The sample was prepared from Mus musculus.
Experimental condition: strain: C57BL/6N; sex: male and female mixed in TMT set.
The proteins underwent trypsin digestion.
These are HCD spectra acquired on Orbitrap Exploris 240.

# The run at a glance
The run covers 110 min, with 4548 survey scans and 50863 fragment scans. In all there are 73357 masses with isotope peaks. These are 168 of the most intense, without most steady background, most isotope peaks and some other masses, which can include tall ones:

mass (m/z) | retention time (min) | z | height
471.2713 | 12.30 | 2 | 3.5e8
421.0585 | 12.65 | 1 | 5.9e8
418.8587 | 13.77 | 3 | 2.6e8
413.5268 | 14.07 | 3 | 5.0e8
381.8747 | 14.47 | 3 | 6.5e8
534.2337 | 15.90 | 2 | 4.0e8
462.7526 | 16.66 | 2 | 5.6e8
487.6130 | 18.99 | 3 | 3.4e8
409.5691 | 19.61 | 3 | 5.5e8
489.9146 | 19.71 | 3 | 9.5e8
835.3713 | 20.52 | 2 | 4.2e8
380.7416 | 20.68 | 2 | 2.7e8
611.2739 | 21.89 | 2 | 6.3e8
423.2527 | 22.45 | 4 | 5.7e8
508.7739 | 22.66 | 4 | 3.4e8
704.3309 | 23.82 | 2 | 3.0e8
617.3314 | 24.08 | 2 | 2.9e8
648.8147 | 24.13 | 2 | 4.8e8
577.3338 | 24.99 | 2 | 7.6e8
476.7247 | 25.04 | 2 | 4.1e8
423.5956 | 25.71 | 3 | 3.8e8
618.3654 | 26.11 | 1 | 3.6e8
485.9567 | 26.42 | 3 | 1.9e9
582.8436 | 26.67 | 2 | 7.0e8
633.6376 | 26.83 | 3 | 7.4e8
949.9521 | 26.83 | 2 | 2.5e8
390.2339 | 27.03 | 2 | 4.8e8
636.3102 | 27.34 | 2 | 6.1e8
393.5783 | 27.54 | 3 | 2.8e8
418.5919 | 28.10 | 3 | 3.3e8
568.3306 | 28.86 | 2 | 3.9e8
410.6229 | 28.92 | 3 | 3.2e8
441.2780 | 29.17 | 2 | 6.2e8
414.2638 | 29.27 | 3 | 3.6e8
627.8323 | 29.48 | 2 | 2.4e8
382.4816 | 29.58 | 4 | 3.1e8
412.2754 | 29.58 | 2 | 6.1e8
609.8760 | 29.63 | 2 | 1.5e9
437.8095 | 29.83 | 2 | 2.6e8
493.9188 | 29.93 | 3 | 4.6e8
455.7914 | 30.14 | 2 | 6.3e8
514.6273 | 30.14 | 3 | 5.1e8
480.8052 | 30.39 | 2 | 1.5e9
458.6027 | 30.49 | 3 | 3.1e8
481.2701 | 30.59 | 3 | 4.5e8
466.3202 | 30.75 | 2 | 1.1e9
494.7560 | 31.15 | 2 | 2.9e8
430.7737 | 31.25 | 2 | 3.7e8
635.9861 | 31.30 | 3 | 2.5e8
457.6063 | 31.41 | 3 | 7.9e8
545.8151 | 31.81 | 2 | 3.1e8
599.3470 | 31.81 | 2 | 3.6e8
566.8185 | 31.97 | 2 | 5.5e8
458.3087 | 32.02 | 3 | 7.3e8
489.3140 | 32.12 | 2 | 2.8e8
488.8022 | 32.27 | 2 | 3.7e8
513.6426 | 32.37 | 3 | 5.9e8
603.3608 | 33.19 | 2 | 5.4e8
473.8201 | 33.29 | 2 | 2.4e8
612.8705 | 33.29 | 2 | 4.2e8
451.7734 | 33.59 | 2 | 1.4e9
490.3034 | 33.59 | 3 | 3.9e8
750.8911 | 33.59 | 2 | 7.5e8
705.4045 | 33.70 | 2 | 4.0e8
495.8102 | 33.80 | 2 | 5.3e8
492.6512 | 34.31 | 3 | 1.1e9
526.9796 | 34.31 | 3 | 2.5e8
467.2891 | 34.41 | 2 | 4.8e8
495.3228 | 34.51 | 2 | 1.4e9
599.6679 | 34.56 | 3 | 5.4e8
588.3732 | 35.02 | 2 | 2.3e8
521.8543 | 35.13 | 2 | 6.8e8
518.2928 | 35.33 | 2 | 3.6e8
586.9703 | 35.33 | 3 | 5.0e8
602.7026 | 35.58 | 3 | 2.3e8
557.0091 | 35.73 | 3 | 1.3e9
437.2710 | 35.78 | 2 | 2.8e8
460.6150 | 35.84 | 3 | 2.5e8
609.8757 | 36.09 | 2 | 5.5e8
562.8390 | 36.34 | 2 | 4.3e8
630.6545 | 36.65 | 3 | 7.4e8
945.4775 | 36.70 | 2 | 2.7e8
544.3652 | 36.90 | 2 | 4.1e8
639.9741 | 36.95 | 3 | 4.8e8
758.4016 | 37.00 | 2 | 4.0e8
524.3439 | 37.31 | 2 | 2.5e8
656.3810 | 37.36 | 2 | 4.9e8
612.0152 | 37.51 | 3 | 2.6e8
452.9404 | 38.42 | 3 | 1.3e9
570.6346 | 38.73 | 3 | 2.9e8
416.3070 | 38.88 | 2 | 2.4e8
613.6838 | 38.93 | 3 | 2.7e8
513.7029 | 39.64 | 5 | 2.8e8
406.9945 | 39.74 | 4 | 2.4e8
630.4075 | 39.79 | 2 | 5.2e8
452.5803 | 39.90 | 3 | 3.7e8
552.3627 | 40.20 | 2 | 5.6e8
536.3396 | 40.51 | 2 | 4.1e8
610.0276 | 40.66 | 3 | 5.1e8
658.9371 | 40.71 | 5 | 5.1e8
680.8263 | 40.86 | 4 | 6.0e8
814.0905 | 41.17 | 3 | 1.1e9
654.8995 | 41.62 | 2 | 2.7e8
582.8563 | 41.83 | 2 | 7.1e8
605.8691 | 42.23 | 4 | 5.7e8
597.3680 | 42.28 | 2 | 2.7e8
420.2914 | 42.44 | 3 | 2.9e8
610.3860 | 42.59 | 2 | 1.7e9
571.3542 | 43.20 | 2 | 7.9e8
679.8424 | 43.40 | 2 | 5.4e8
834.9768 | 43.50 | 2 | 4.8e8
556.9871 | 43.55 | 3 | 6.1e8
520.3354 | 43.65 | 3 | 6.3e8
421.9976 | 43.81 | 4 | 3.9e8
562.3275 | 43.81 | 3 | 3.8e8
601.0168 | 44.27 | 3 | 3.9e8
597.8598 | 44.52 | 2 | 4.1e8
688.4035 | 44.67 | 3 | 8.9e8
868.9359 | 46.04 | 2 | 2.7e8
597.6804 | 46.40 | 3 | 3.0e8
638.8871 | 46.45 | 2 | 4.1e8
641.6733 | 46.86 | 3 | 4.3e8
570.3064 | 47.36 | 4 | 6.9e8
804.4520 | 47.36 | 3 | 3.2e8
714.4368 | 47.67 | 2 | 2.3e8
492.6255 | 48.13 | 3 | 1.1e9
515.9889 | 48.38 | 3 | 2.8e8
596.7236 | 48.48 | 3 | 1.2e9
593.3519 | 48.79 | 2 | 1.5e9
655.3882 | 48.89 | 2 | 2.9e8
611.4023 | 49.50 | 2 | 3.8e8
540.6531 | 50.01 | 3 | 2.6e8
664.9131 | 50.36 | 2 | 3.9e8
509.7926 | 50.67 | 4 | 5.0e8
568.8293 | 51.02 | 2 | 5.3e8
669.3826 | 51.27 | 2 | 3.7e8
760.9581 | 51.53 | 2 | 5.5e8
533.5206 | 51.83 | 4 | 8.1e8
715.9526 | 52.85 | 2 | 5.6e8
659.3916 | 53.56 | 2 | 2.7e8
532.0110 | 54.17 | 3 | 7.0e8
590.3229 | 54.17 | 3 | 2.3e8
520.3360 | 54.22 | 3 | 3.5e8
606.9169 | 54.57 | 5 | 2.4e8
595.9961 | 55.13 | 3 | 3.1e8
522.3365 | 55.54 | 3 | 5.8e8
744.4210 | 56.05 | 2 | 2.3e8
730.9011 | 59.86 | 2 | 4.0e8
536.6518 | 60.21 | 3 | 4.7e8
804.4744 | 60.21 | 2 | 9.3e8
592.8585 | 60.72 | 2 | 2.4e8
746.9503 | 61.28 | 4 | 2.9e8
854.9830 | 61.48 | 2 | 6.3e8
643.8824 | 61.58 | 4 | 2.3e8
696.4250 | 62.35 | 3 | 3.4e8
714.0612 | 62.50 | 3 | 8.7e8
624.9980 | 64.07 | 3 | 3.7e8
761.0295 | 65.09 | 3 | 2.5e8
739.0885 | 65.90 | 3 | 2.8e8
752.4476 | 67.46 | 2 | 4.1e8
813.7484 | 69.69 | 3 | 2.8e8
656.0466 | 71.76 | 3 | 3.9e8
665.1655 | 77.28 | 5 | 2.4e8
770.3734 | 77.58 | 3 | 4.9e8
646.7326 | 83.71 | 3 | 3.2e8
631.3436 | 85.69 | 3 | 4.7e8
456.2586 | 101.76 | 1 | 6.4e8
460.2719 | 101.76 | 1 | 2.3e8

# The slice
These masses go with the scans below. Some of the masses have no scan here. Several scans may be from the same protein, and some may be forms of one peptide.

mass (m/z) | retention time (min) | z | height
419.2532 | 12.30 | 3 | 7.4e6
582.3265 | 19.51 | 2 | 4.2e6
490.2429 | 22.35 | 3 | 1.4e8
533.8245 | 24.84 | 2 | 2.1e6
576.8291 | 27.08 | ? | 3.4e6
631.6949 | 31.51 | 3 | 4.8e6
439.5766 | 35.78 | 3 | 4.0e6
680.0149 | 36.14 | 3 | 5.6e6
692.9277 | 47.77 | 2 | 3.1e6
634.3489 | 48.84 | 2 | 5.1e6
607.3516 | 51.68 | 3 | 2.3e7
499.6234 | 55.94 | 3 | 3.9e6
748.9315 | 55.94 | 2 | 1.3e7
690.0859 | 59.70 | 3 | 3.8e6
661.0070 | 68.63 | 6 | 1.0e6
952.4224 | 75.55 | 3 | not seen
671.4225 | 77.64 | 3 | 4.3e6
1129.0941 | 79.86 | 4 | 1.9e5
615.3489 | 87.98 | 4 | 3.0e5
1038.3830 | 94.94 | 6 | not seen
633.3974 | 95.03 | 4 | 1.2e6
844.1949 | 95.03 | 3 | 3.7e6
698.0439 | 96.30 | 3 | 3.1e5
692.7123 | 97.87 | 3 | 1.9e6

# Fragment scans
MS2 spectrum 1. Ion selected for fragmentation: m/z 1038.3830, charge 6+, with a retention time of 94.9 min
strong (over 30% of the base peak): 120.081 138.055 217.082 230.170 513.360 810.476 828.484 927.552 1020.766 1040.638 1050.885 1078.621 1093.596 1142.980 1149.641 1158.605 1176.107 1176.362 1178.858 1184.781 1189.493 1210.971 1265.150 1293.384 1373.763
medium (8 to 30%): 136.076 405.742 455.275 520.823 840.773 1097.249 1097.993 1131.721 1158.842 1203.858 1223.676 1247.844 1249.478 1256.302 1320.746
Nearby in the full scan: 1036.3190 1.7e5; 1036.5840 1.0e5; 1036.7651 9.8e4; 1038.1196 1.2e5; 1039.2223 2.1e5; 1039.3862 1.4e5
Peptide: unassigned

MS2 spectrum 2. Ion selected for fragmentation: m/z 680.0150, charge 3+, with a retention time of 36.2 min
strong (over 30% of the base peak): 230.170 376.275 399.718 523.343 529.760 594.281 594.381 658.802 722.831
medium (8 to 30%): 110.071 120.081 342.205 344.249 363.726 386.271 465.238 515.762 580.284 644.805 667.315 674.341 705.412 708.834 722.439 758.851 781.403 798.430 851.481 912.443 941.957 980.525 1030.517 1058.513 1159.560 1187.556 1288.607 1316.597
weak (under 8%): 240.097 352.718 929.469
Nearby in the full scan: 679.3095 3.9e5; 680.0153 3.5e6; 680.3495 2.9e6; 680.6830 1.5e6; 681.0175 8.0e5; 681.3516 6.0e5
Peptide: (+229.16)-RPAEDMEEEQAFK(+229.16)
Estimated probability: 99%
Other candidates: none
Assigned peaks: 120.08 (imm F); 230.17 (cleaved tag); 342.21 (b4²⁺); 376.28 (y1); 386.27 (b1); 399.72 (b5²⁺); 465.24 (b6²⁺); 523.34 (y2); 529.76 (b7²⁺); 594.28 (b8²⁺); 594.38 (y3); 658.80 (b9²⁺); 674.34 (parent-NH3³⁺); 705.41 (y4-NH3); 722.44 (y4); 722.83 (b10²⁺); 781.40 (b5-NH3); 798.43 (b5); 851.48 (y5); 912.44 (b6-NH3); 929.47 (b6); 980.53 (y6); 1030.52 (a7); 1058.51 (b7); 1159.56 (a8); 1187.56 (b8); 1288.61 (a9); 1316.60 (b9)

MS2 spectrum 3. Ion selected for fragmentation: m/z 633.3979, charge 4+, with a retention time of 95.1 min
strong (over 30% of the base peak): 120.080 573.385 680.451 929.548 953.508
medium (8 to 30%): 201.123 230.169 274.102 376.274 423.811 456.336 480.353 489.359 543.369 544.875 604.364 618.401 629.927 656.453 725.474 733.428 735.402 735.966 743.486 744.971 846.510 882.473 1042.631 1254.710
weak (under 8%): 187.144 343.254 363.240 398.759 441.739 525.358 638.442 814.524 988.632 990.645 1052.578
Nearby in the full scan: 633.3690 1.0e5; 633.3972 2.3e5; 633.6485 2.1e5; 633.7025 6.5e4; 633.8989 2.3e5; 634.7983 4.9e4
Peptide: (+229.16)-ILSISADIETIGEILK(+229.16)K(+229.16)
Estimated probability: 98%
Other candidates: none
Assigned peaks: 201.12 (internal LS); 230.17 (cleaved tag); 274.10 (internal SAD); 343.25 (b1); 376.27 (y1); 423.81 (y3²⁺); 456.34 (b2); 480.35 (y4²⁺); 525.36 (b3-H2O); 543.37 (b3); 544.88 (y5²⁺); 573.39 (y6²⁺); 629.93 (y7²⁺); 638.44 (b4-H2O); 656.45 (b4); 680.45 (y8²⁺); 725.47 (b5-H2O); 735.97 (y9-H2O²⁺); 743.49 (b5); 744.97 (y9²⁺); 814.52 (b6); 929.55 (b7); 1042.63 (b8); 1254.71 (b10-H2O)

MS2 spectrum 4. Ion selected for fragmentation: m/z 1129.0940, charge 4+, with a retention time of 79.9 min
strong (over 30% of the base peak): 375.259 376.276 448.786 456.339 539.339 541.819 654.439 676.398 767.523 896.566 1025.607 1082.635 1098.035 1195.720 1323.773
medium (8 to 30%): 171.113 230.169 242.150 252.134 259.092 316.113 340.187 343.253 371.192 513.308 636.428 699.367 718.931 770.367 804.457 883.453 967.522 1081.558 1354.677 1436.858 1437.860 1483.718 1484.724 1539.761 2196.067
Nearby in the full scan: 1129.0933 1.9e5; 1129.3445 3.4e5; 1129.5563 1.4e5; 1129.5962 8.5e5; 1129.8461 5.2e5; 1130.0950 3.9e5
Peptide: (+229.16)-IIPTLEEGLQLPSPTATSQLPLESDAVEC(+57.02)LNYQHYK(+229.16)
Estimated probability: 99%
Other candidates: none
Assigned peaks: 171.11 (internal GL); 230.17 (cleaved tag); 242.15 (internal LQ); 259.09 (internal EE); 316.11 (internal EEG); 340.19 (internal PLE); 343.25 (b1); 371.19 (internal PTAT); 376.28 (y1); 456.34 (b2); 539.34 (y2); 636.43 (b4-H2O); 654.44 (b4); 676.40 (y3); 767.52 (b5); 804.46 (y4); 896.57 (b6); 967.52 (y5); 1025.61 (b7); 1081.56 (y6); 1082.64 (b8); 1098.04 (y16²⁺); 1195.72 (b9); 1323.77 (b10); 1354.68 (y8); 1436.86 (b11); 1437.86 (b11 iso1); 1483.72 (y9); 1484.72 (y9 iso1)

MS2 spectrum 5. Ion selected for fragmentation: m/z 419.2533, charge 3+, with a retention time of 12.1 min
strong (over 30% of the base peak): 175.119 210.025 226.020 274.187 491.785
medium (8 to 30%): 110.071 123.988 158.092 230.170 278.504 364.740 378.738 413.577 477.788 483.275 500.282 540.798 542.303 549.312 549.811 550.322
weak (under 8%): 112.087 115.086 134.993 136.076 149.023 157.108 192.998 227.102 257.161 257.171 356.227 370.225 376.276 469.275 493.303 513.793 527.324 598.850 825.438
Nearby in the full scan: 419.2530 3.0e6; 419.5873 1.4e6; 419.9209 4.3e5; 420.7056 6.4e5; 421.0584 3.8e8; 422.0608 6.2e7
Peptide: RNQK(+229.16)PEVR
Estimated probability: 98%
Other candidates: none
Assigned peaks: 112.09 (imm R-NH3); 157.11 (y1-H2O); 158.09 (y1-NH3); 175.12 (y1); 230.17 (cleaved tag); 257.16 (y2-NH3); 274.19 (y2); 370.23 (b4-NH3²⁺); 378.74 (b4²⁺); 413.58 (parent-NH3³⁺); 483.28 (b6-NH3²⁺); 491.79 (b6²⁺); 493.30 (y6²⁺); 500.28 (y4); 550.32 (y7²⁺)

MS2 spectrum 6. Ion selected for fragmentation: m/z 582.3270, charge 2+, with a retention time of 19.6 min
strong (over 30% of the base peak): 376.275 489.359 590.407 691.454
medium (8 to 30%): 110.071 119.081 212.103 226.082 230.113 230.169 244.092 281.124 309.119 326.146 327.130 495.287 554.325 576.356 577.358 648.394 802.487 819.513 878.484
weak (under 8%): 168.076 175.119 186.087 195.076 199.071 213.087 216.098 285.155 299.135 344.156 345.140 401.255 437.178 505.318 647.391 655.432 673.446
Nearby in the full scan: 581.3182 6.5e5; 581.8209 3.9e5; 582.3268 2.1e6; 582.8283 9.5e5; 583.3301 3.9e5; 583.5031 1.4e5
Peptide: ENTQTTIK(+229.16)
Estimated probability: 99%
Other candidates: none
Assigned peaks: 212.10 (internal TQ-H2O); 216.10 (a2); 226.08 (b2-H2O); 230.11 (internal TQ); 230.17 (cleaved tag); 244.09 (b2); 326.15 (internal NTQ-H2O); 327.13 (b3-H2O); 344.16 (internal NTQ); 345.14 (b3); 376.28 (y1); 401.26 (y5-H2O²⁺); 489.36 (y2); 590.41 (y3); 673.45 (y4-H2O); 691.45 (y4); 802.49 (y5-NH3); 819.51 (y5)

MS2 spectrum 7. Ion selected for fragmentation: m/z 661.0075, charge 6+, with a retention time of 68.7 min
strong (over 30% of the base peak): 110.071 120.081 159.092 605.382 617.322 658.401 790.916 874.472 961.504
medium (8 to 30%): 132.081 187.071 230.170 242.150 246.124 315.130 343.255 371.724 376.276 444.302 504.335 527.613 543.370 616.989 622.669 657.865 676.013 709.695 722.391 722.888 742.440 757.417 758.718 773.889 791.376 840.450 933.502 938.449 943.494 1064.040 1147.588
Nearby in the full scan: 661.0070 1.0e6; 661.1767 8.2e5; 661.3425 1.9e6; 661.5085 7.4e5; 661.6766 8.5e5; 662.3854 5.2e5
Peptide: (+229.16)-LTVDTDSWLQGEIFTC(+57.02)SVVHEALHNHHTQK(+229.16)
Estimated probability: 99%
Other candidates: none
Assigned peaks: 110.07 (imm H); 120.08 (imm F); 159.09 (imm W); 187.07 (internal GE); 230.17 (cleaved tag); 242.15 (internal LQ); 315.13 (internal QGE); 343.26 (b1); 371.72 (y4²⁺); 376.28 (y1); 444.30 (b2); 504.34 (y2); 527.61 (y11³⁺); 543.37 (b3); 605.38 (y3); 622.67 (y14³⁺); 657.87 (y9²⁺); 658.40 (b4); 676.01 (y15³⁺); 709.70 (y16³⁺); 722.39 (y10²⁺); 722.89 (y10²⁺ iso1); 742.44 (y4); 758.72 (y17³⁺); 790.92 (y11²⁺); 840.45 (y12²⁺); 874.47 (b6); 933.50 (y14²⁺); 943.49 (b7-H2O); 961.50 (b7); 1064.04 (y16²⁺); 1147.59 (b8)

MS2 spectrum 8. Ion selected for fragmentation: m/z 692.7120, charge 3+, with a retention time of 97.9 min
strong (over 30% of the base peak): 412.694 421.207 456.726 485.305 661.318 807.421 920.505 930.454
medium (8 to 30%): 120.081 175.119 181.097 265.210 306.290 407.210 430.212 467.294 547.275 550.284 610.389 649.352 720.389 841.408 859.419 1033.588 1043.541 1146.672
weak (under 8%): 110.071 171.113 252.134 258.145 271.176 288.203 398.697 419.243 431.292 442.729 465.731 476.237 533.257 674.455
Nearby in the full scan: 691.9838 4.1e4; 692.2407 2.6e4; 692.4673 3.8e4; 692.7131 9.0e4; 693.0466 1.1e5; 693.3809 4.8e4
Peptide: (+229.16)-DMANPTALLLSAVMMLR
Estimated probability: 99%
Other candidates: none
Assigned peaks: 171.11 (internal AV); 175.12 (y1); 258.15 (internal SAV); 271.18 (y2-NH3); 288.20 (y2); 419.24 (y3); 476.24 (b2); 533.26 (y4-NH3); 547.28 (b3); 550.28 (y4); 649.35 (y5); 661.32 (b4); 720.39 (y6); 807.42 (y7); 841.41 (b6-H2O); 859.42 (b6); 920.51 (y8); 930.45 (b7); 1033.59 (y9); 1043.54 (b8); 1146.67 (y10)

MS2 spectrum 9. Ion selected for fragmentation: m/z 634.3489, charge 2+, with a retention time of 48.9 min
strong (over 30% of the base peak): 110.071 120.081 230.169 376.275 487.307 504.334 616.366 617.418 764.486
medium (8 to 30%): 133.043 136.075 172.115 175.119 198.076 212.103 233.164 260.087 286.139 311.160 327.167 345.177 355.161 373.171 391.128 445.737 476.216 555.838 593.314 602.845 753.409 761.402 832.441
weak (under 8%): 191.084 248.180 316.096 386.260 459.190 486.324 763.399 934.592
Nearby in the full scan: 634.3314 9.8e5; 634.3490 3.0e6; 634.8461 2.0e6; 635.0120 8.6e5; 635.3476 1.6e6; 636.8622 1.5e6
Peptide: MSDGLFLQK(+229.16)
Estimated probability: 99%
Other candidates: none
Assigned peaks: 120.08 (imm F); 191.08 (a2); 230.17 (cleaved tag); 260.09 (internal SDG); 286.14 (internal DGL); 316.10 (b3-H2O); 373.17 (internal SDGL); 376.28 (y1); 391.13 (b4); 486.32 (y2-H2O); 487.31 (y2-NH3); 504.33 (y2); 617.42 (y3); 764.49 (y4); 934.59 (y6)

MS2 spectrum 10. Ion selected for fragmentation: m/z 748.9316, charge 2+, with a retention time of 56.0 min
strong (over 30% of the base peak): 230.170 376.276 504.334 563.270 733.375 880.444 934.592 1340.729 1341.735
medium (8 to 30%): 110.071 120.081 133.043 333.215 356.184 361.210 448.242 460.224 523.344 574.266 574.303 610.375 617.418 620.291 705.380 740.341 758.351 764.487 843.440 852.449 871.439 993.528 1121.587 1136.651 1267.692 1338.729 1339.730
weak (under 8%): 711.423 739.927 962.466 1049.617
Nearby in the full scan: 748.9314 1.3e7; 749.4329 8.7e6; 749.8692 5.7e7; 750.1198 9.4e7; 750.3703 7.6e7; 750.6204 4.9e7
Relative to scan 9, this peptide measures about 229.17 Da heavier. The peaks in common include scan 9's y1, y2, y3, y4 and y6. Moved by the same mass: that scan's b4 to 620.29.
Peptide: (+229.16)-MSDGLFLQK(+229.16)
Estimated probability: 99%
Other candidates: none
Assigned peaks: 120.08 (imm F); 230.17 (cleaved tag); 333.22 (a1); 361.21 (b1); 376.28 (y1); 448.24 (b2); 504.33 (y2); 563.27 (b3); 617.42 (y3); 620.29 (b4); 705.38 (a5); 733.38 (b5); 739.93 (parent-H2O²⁺); 764.49 (y4); 852.45 (a6); 880.44 (b6); 934.59 (y6); 993.53 (b7); 1049.62 (y7); 1121.59 (b8); 1136.65 (y8)
Probably co-isolated: (+229.16)-DDNPSLPPFERPEAEAMC(+57.02)TSFK(+229.16), 4+, precursor 749.87. Ions: 460.22 (b2); 523.34 (y2); 574.27 (b3); 610.38 (y3); 711.42 (y4); 758.35 (b5); 871.44 (b6)

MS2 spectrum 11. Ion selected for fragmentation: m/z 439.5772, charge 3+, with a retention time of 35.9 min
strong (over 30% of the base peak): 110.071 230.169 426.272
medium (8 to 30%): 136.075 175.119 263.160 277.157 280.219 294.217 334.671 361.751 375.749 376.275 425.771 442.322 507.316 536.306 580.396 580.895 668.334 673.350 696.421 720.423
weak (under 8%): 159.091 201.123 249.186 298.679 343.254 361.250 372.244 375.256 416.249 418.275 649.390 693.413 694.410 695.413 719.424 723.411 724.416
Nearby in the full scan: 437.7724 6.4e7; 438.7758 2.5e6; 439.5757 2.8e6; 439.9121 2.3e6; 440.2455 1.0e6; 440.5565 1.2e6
Peptide: (+229.16)-AAWDHMK(+229.16)
Estimated probability: 99%
Other candidates: none
Assigned peaks: 110.07 (imm H); 159.09 (imm W); 230.17 (cleaved tag); 372.24 (b2); 376.28 (y1); 507.32 (y2); 673.35 (b4)

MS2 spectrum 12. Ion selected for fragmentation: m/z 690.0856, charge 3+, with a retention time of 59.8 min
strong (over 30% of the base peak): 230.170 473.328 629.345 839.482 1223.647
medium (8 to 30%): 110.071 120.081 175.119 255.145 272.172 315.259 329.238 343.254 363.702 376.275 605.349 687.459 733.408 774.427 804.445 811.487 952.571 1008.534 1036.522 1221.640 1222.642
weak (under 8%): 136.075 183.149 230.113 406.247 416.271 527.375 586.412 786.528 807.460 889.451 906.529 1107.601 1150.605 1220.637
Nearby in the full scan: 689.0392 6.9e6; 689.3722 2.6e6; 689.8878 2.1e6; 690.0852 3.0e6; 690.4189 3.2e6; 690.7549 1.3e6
Peptide: (+229.16)-GDLGGPIITTQVTIPK(+229.16)
Estimated probability: 99%
Other candidates: none
Assigned peaks: 230.17 (cleaved tag); 376.28 (y1); 473.33 (y2); 586.41 (y3); 629.35 (b5); 687.46 (y4); 786.53 (y5); 811.49 (a7); 839.48 (b7); 952.57 (b8)

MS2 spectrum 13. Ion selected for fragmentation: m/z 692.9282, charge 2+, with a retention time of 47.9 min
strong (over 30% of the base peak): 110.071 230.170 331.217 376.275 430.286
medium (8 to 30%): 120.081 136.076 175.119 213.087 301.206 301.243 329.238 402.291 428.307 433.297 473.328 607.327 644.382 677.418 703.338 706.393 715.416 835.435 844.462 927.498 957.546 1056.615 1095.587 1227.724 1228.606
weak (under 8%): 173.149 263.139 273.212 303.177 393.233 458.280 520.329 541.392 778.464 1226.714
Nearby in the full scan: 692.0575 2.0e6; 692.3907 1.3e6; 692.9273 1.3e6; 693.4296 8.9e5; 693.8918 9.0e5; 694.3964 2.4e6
Peptide: (+229.16)-VVLVTGAGGGLGR
Estimated probability: 90%
Other candidates: none
Assigned peaks: 175.12 (y1); 230.17 (cleaved tag); 301.24 (a1); 329.24 (b1); 428.31 (b2); 541.39 (b3); 844.46 (y10); 957.55 (y11); 1056.62 (y12)

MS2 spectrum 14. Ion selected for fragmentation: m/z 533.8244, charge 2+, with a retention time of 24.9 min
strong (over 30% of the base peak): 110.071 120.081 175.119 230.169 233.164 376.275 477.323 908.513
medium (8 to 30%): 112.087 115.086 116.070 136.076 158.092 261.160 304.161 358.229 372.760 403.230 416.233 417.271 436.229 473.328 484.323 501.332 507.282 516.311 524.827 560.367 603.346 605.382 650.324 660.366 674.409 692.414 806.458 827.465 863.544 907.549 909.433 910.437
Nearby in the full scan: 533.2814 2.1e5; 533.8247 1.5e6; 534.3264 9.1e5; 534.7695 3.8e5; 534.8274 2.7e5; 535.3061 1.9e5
Peptide: unidentified

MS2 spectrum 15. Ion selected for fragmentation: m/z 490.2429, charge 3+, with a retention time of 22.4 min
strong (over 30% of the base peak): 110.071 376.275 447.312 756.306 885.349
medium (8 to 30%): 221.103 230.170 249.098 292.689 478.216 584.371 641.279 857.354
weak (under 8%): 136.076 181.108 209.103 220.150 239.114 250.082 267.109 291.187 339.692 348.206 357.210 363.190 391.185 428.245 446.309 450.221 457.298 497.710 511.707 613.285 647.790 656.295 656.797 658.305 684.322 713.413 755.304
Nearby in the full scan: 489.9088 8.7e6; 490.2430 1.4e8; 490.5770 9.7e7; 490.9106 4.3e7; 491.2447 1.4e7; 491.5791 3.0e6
Peptide: no peptide assigned

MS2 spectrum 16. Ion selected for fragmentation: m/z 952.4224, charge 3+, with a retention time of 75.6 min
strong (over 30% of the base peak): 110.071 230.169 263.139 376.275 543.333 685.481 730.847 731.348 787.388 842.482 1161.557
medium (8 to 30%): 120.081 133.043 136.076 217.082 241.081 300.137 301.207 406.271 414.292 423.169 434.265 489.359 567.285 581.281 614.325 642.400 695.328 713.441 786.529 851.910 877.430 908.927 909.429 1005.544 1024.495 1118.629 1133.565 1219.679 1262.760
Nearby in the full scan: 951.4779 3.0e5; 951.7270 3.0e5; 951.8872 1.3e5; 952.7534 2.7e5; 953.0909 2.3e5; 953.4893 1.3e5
Peptide: (+229.16)-GFPWC(+57.02)FHPMAIENTQEEEC(+57.02)PF
Estimated probability: 99%
Other candidates: none
Assigned peaks: 110.07 (imm H); 120.08 (imm F); 133.04 (imm C(cam)); 230.17 (cleaved tag); 263.14 (y2); 300.14 (internal PMA); 406.27 (a2); 423.17 (y3); 434.27 (b2); 581.28 (b7²⁺); 695.33 (b9²⁺); 730.85 (b10²⁺); 731.35 (b10²⁺ iso1); 787.39 (b11²⁺); 851.91 (b12²⁺); 877.43 (b5); 908.93 (b13²⁺); 909.43 (b13²⁺ iso1); 1024.50 (b6); 1133.57 (a7); 1161.56 (b7)

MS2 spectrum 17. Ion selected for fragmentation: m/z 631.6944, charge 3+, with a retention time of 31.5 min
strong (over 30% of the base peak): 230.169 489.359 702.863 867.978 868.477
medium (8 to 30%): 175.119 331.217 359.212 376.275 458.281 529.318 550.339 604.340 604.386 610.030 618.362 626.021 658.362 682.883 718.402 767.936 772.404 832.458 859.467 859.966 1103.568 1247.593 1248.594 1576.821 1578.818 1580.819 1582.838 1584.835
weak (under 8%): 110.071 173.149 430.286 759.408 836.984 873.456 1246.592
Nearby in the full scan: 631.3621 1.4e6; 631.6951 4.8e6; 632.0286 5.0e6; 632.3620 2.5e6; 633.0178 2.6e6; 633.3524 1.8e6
Peptide: (+229.16)-EVAENC(+57.02)K(+229.16)DIK(+229.16)
Estimated probability: 99%
Other candidates: none
Assigned peaks: 230.17 (cleaved tag); 331.22 (a1); 359.21 (b1); 376.28 (y1); 430.29 (a2); 458.28 (b2); 489.36 (y2); 529.32 (b3); 604.39 (y3); 618.36 (y6²⁺); 626.02 (parent-NH3³⁺); 658.36 (b4); 682.88 (y7²⁺); 702.86 (b8²⁺); 718.40 (y8²⁺); 759.41 (b9²⁺); 767.94 (y9²⁺); 772.40 (b5)

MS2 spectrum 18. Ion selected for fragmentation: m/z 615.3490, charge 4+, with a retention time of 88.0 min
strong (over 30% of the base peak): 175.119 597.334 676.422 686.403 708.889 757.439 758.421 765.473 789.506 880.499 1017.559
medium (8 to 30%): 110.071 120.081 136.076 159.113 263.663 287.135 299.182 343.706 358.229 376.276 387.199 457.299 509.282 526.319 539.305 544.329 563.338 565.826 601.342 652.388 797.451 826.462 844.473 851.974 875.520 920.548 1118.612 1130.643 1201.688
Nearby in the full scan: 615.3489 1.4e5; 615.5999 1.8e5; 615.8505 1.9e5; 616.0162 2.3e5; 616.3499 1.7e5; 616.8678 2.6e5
Peptide: (+229.16)-QVSAAASVVSQALHDLLQHVR
Estimated probability: 99%
Other candidates: none
Assigned peaks: 110.07 (imm H); 175.12 (y1); 287.14 (internal SQA); 358.23 (b1); 457.30 (b2); 509.28 (y8²⁺); 526.32 (b3-H2O); 539.31 (y4); 544.33 (b3); 565.83 (y9²⁺); 601.34 (y10²⁺); 652.39 (y5); 686.40 (b5); 708.89 (y12²⁺); 757.44 (b6); 758.42 (y13²⁺); 765.47 (y6); 826.46 (b7-H2O); 844.47 (b7); 880.50 (y7); 1017.56 (y8); 1130.64 (y9); 1201.69 (y10)
Probably co-isolated: (+229.16)-FVSILMESIPLPDR, 3+, precursor 616.02. Ions: 387.20 (y3); 563.34 (b3); 597.33 (y5); 676.42 (b4); 789.51 (b5); 797.45 (y7); 920.55 (b6)

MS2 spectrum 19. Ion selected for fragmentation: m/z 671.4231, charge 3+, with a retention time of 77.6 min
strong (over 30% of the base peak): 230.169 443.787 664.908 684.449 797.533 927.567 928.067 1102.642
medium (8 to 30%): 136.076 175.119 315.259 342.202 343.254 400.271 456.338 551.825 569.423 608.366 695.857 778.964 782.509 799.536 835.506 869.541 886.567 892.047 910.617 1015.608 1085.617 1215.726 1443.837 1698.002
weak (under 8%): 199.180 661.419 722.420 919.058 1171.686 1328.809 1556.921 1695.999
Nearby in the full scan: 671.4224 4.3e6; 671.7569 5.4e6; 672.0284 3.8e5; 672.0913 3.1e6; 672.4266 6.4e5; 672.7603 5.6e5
Peptide: (+229.16)-IILDLISESPIK(+229.16)GR
Estimated probability: 99%
Other candidates: none
Assigned peaks: 175.12 (y1); 230.17 (cleaved tag); 315.26 (a1); 342.20 (internal ILD); 343.25 (b1); 400.27 (y5²⁺); 443.79 (y6²⁺); 456.34 (b2); 551.83 (y8²⁺); 569.42 (b3); 608.37 (y9²⁺); 664.91 (y10²⁺); 684.45 (b4); 722.42 (y11²⁺); 778.96 (y12²⁺); 782.51 (y5-NH3); 797.53 (b5); 799.54 (y5); 835.51 (y13²⁺); 869.54 (y6-NH3); 886.57 (y6); 910.62 (b6); 1015.61 (y7); 1085.62 (y8-NH3); 1102.64 (y8); 1215.73 (y9); 1328.81 (y10); 1443.84 (y11); 1556.92 (y12)

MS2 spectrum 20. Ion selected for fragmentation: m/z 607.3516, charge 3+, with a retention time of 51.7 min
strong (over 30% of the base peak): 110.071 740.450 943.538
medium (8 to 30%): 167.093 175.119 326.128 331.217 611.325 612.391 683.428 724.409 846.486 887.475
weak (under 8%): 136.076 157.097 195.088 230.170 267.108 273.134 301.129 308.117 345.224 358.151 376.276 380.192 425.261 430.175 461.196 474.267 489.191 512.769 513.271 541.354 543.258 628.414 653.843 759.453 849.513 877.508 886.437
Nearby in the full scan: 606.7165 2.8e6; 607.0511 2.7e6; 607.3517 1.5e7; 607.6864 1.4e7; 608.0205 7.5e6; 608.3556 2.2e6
Peptide: (+229.16)-TPIAAGHPSMNLLLR
Estimated probability: 99%
Other candidates: none
Assigned peaks: 110.07 (imm H); 167.09 (internal GH-CO); 175.12 (y1); 195.09 (internal GH); 230.17 (cleaved tag); 331.22 (b1); 430.18 (internal PSMN); 541.35 (b3); 543.26 (internal PSMNL); 612.39 (b4); 628.41 (y5); 653.84 (b11²⁺); 683.43 (b5); 740.45 (b6); 759.45 (y6); 846.49 (y7); 849.51 (a7); 877.51 (b7); 943.54 (y8)

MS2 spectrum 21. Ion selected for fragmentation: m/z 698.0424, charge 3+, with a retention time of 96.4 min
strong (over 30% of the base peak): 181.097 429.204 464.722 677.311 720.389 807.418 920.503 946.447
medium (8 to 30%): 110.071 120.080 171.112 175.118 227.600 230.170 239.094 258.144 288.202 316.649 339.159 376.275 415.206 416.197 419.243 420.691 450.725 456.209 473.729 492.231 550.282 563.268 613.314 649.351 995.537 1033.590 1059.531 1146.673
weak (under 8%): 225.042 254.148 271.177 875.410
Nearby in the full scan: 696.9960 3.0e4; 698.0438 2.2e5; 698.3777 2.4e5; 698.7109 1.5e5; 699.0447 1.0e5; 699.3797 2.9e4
Compared with scan 8, this peptide measures about 15.99 Da heavier. Shared peaks include scan 8's y3, y4, y5, y6, y7, y8, y9 and y10. Shifted by that mass: scan 8's b2 to 492.23, b3 to 563.27, b4 to 677.31, b6 to 875.41, b7 to 946.45.
Peptide: (+229.16)-DM(+15.99)ANPTALLLSAVMMLR
Estimated probability: 99%
Other candidates: none
Assigned peaks: 171.11 (internal AV); 175.12 (y1); 230.17 (cleaved tag); 258.14 (internal SAV); 271.18 (y2-NH3); 288.20 (y2); 419.24 (y3); 492.23 (b2); 550.28 (y4); 563.27 (b3); 613.31 (b4-CH4SO); 649.35 (y5); 677.31 (b4); 720.39 (y6); 807.42 (y7); 875.41 (b6); 920.50 (y8); 946.45 (b7); 995.54 (b8-CH4SO); 1033.59 (y9); 1059.53 (b8); 1146.67 (y10)

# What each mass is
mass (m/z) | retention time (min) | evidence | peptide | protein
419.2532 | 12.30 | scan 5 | RNQK(+229.16)PEVR | Rpl24
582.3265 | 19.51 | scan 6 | ENTQTTIK(+229.16) | Hnrnpk
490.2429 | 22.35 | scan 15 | unknown | -
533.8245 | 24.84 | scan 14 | unknown | -
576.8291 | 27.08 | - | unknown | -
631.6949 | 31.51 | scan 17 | (+229.16)-EVAENC(+57.02)K(+229.16)DIK(+229.16) | Idh3a
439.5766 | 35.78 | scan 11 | (+229.16)-AAWDHMK(+229.16) | Hsd17b4
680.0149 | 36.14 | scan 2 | (+229.16)-RPAEDMEEEQAFK(+229.16) | Hnrnpk
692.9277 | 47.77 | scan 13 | (+229.16)-VVLVTGAGGGLGR | Hsd17b4
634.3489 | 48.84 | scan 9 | MSDGLFLQK(+229.16) | Idh3a
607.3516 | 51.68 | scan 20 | (+229.16)-TPIAAGHPSMNLLLR | Idh3a
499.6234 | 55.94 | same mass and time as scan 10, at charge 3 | (+229.16)-MSDGLFLQK(+229.16) | Idh3a
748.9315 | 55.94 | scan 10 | (+229.16)-MSDGLFLQK(+229.16) | Idh3a
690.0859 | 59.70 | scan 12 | (+229.16)-GDLGGPIITTQVTIPK(+229.16) | Hnrnpk
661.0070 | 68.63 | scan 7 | (+229.16)-LTVDTDSWLQGEIFTC(+57.02)SVVHEALHNHHTQK(+229.16) | Ig gamma-3 chain C region (P03987)
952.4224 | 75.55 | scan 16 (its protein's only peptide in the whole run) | (+229.16)-GFPWC(+57.02)FHPMAIENTQEEEC(+57.02)PF | Tff1 (rests on one peptide)
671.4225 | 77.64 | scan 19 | (+229.16)-IILDLISESPIK(+229.16)GR | Hnrnpk
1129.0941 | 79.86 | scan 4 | (+229.16)-IIPTLEEGLQLPSPTATSQLPLESDAVEC(+57.02)LNYQHYK(+229.16) | Hnrnpk
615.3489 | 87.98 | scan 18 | (+229.16)-QVSAAASVVSQALHDLLQHVR | Tln2
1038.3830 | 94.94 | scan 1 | unknown | -
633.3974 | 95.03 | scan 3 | (+229.16)-ILSISADIETIGEILK(+229.16)K(+229.16) | Hnrnpk
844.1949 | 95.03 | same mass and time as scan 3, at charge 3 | (+229.16)-ILSISADIETIGEILK(+229.16)K(+229.16) | Hnrnpk
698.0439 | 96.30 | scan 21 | (+229.16)-DM(+15.99)ANPTALLLSAVMMLR | Idh3a
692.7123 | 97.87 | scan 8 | (+229.16)-DMANPTALLLSAVMMLR | Idh3a

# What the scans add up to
- Scans 2, 3, 4, 6, 12 and 19: 6 peptides of Heterogeneous nuclear ribonucleoprotein K (Hnrnpk, P61979). These scans cover residues 22-34, 87-139, 172-179, 208-221 and 381-396 of its 463 residues.
- Scans 8, 9, 10, 17, 20 and 21: 4 peptides of Isocitrate dehydrogenase [NAD] subunit alpha, mitochondrial (Idh3a, Q9D6R2). These scans cover residues 101-115, 206-214, 217-226 and 300-316 of its 366 residues.
- Scans 11 and 13: 2 peptides of Peroxisomal multifunctional enzyme type 2 (Hsd17b4, P51660). These scans cover residues 11-23 and 133-139 of its 735 residues.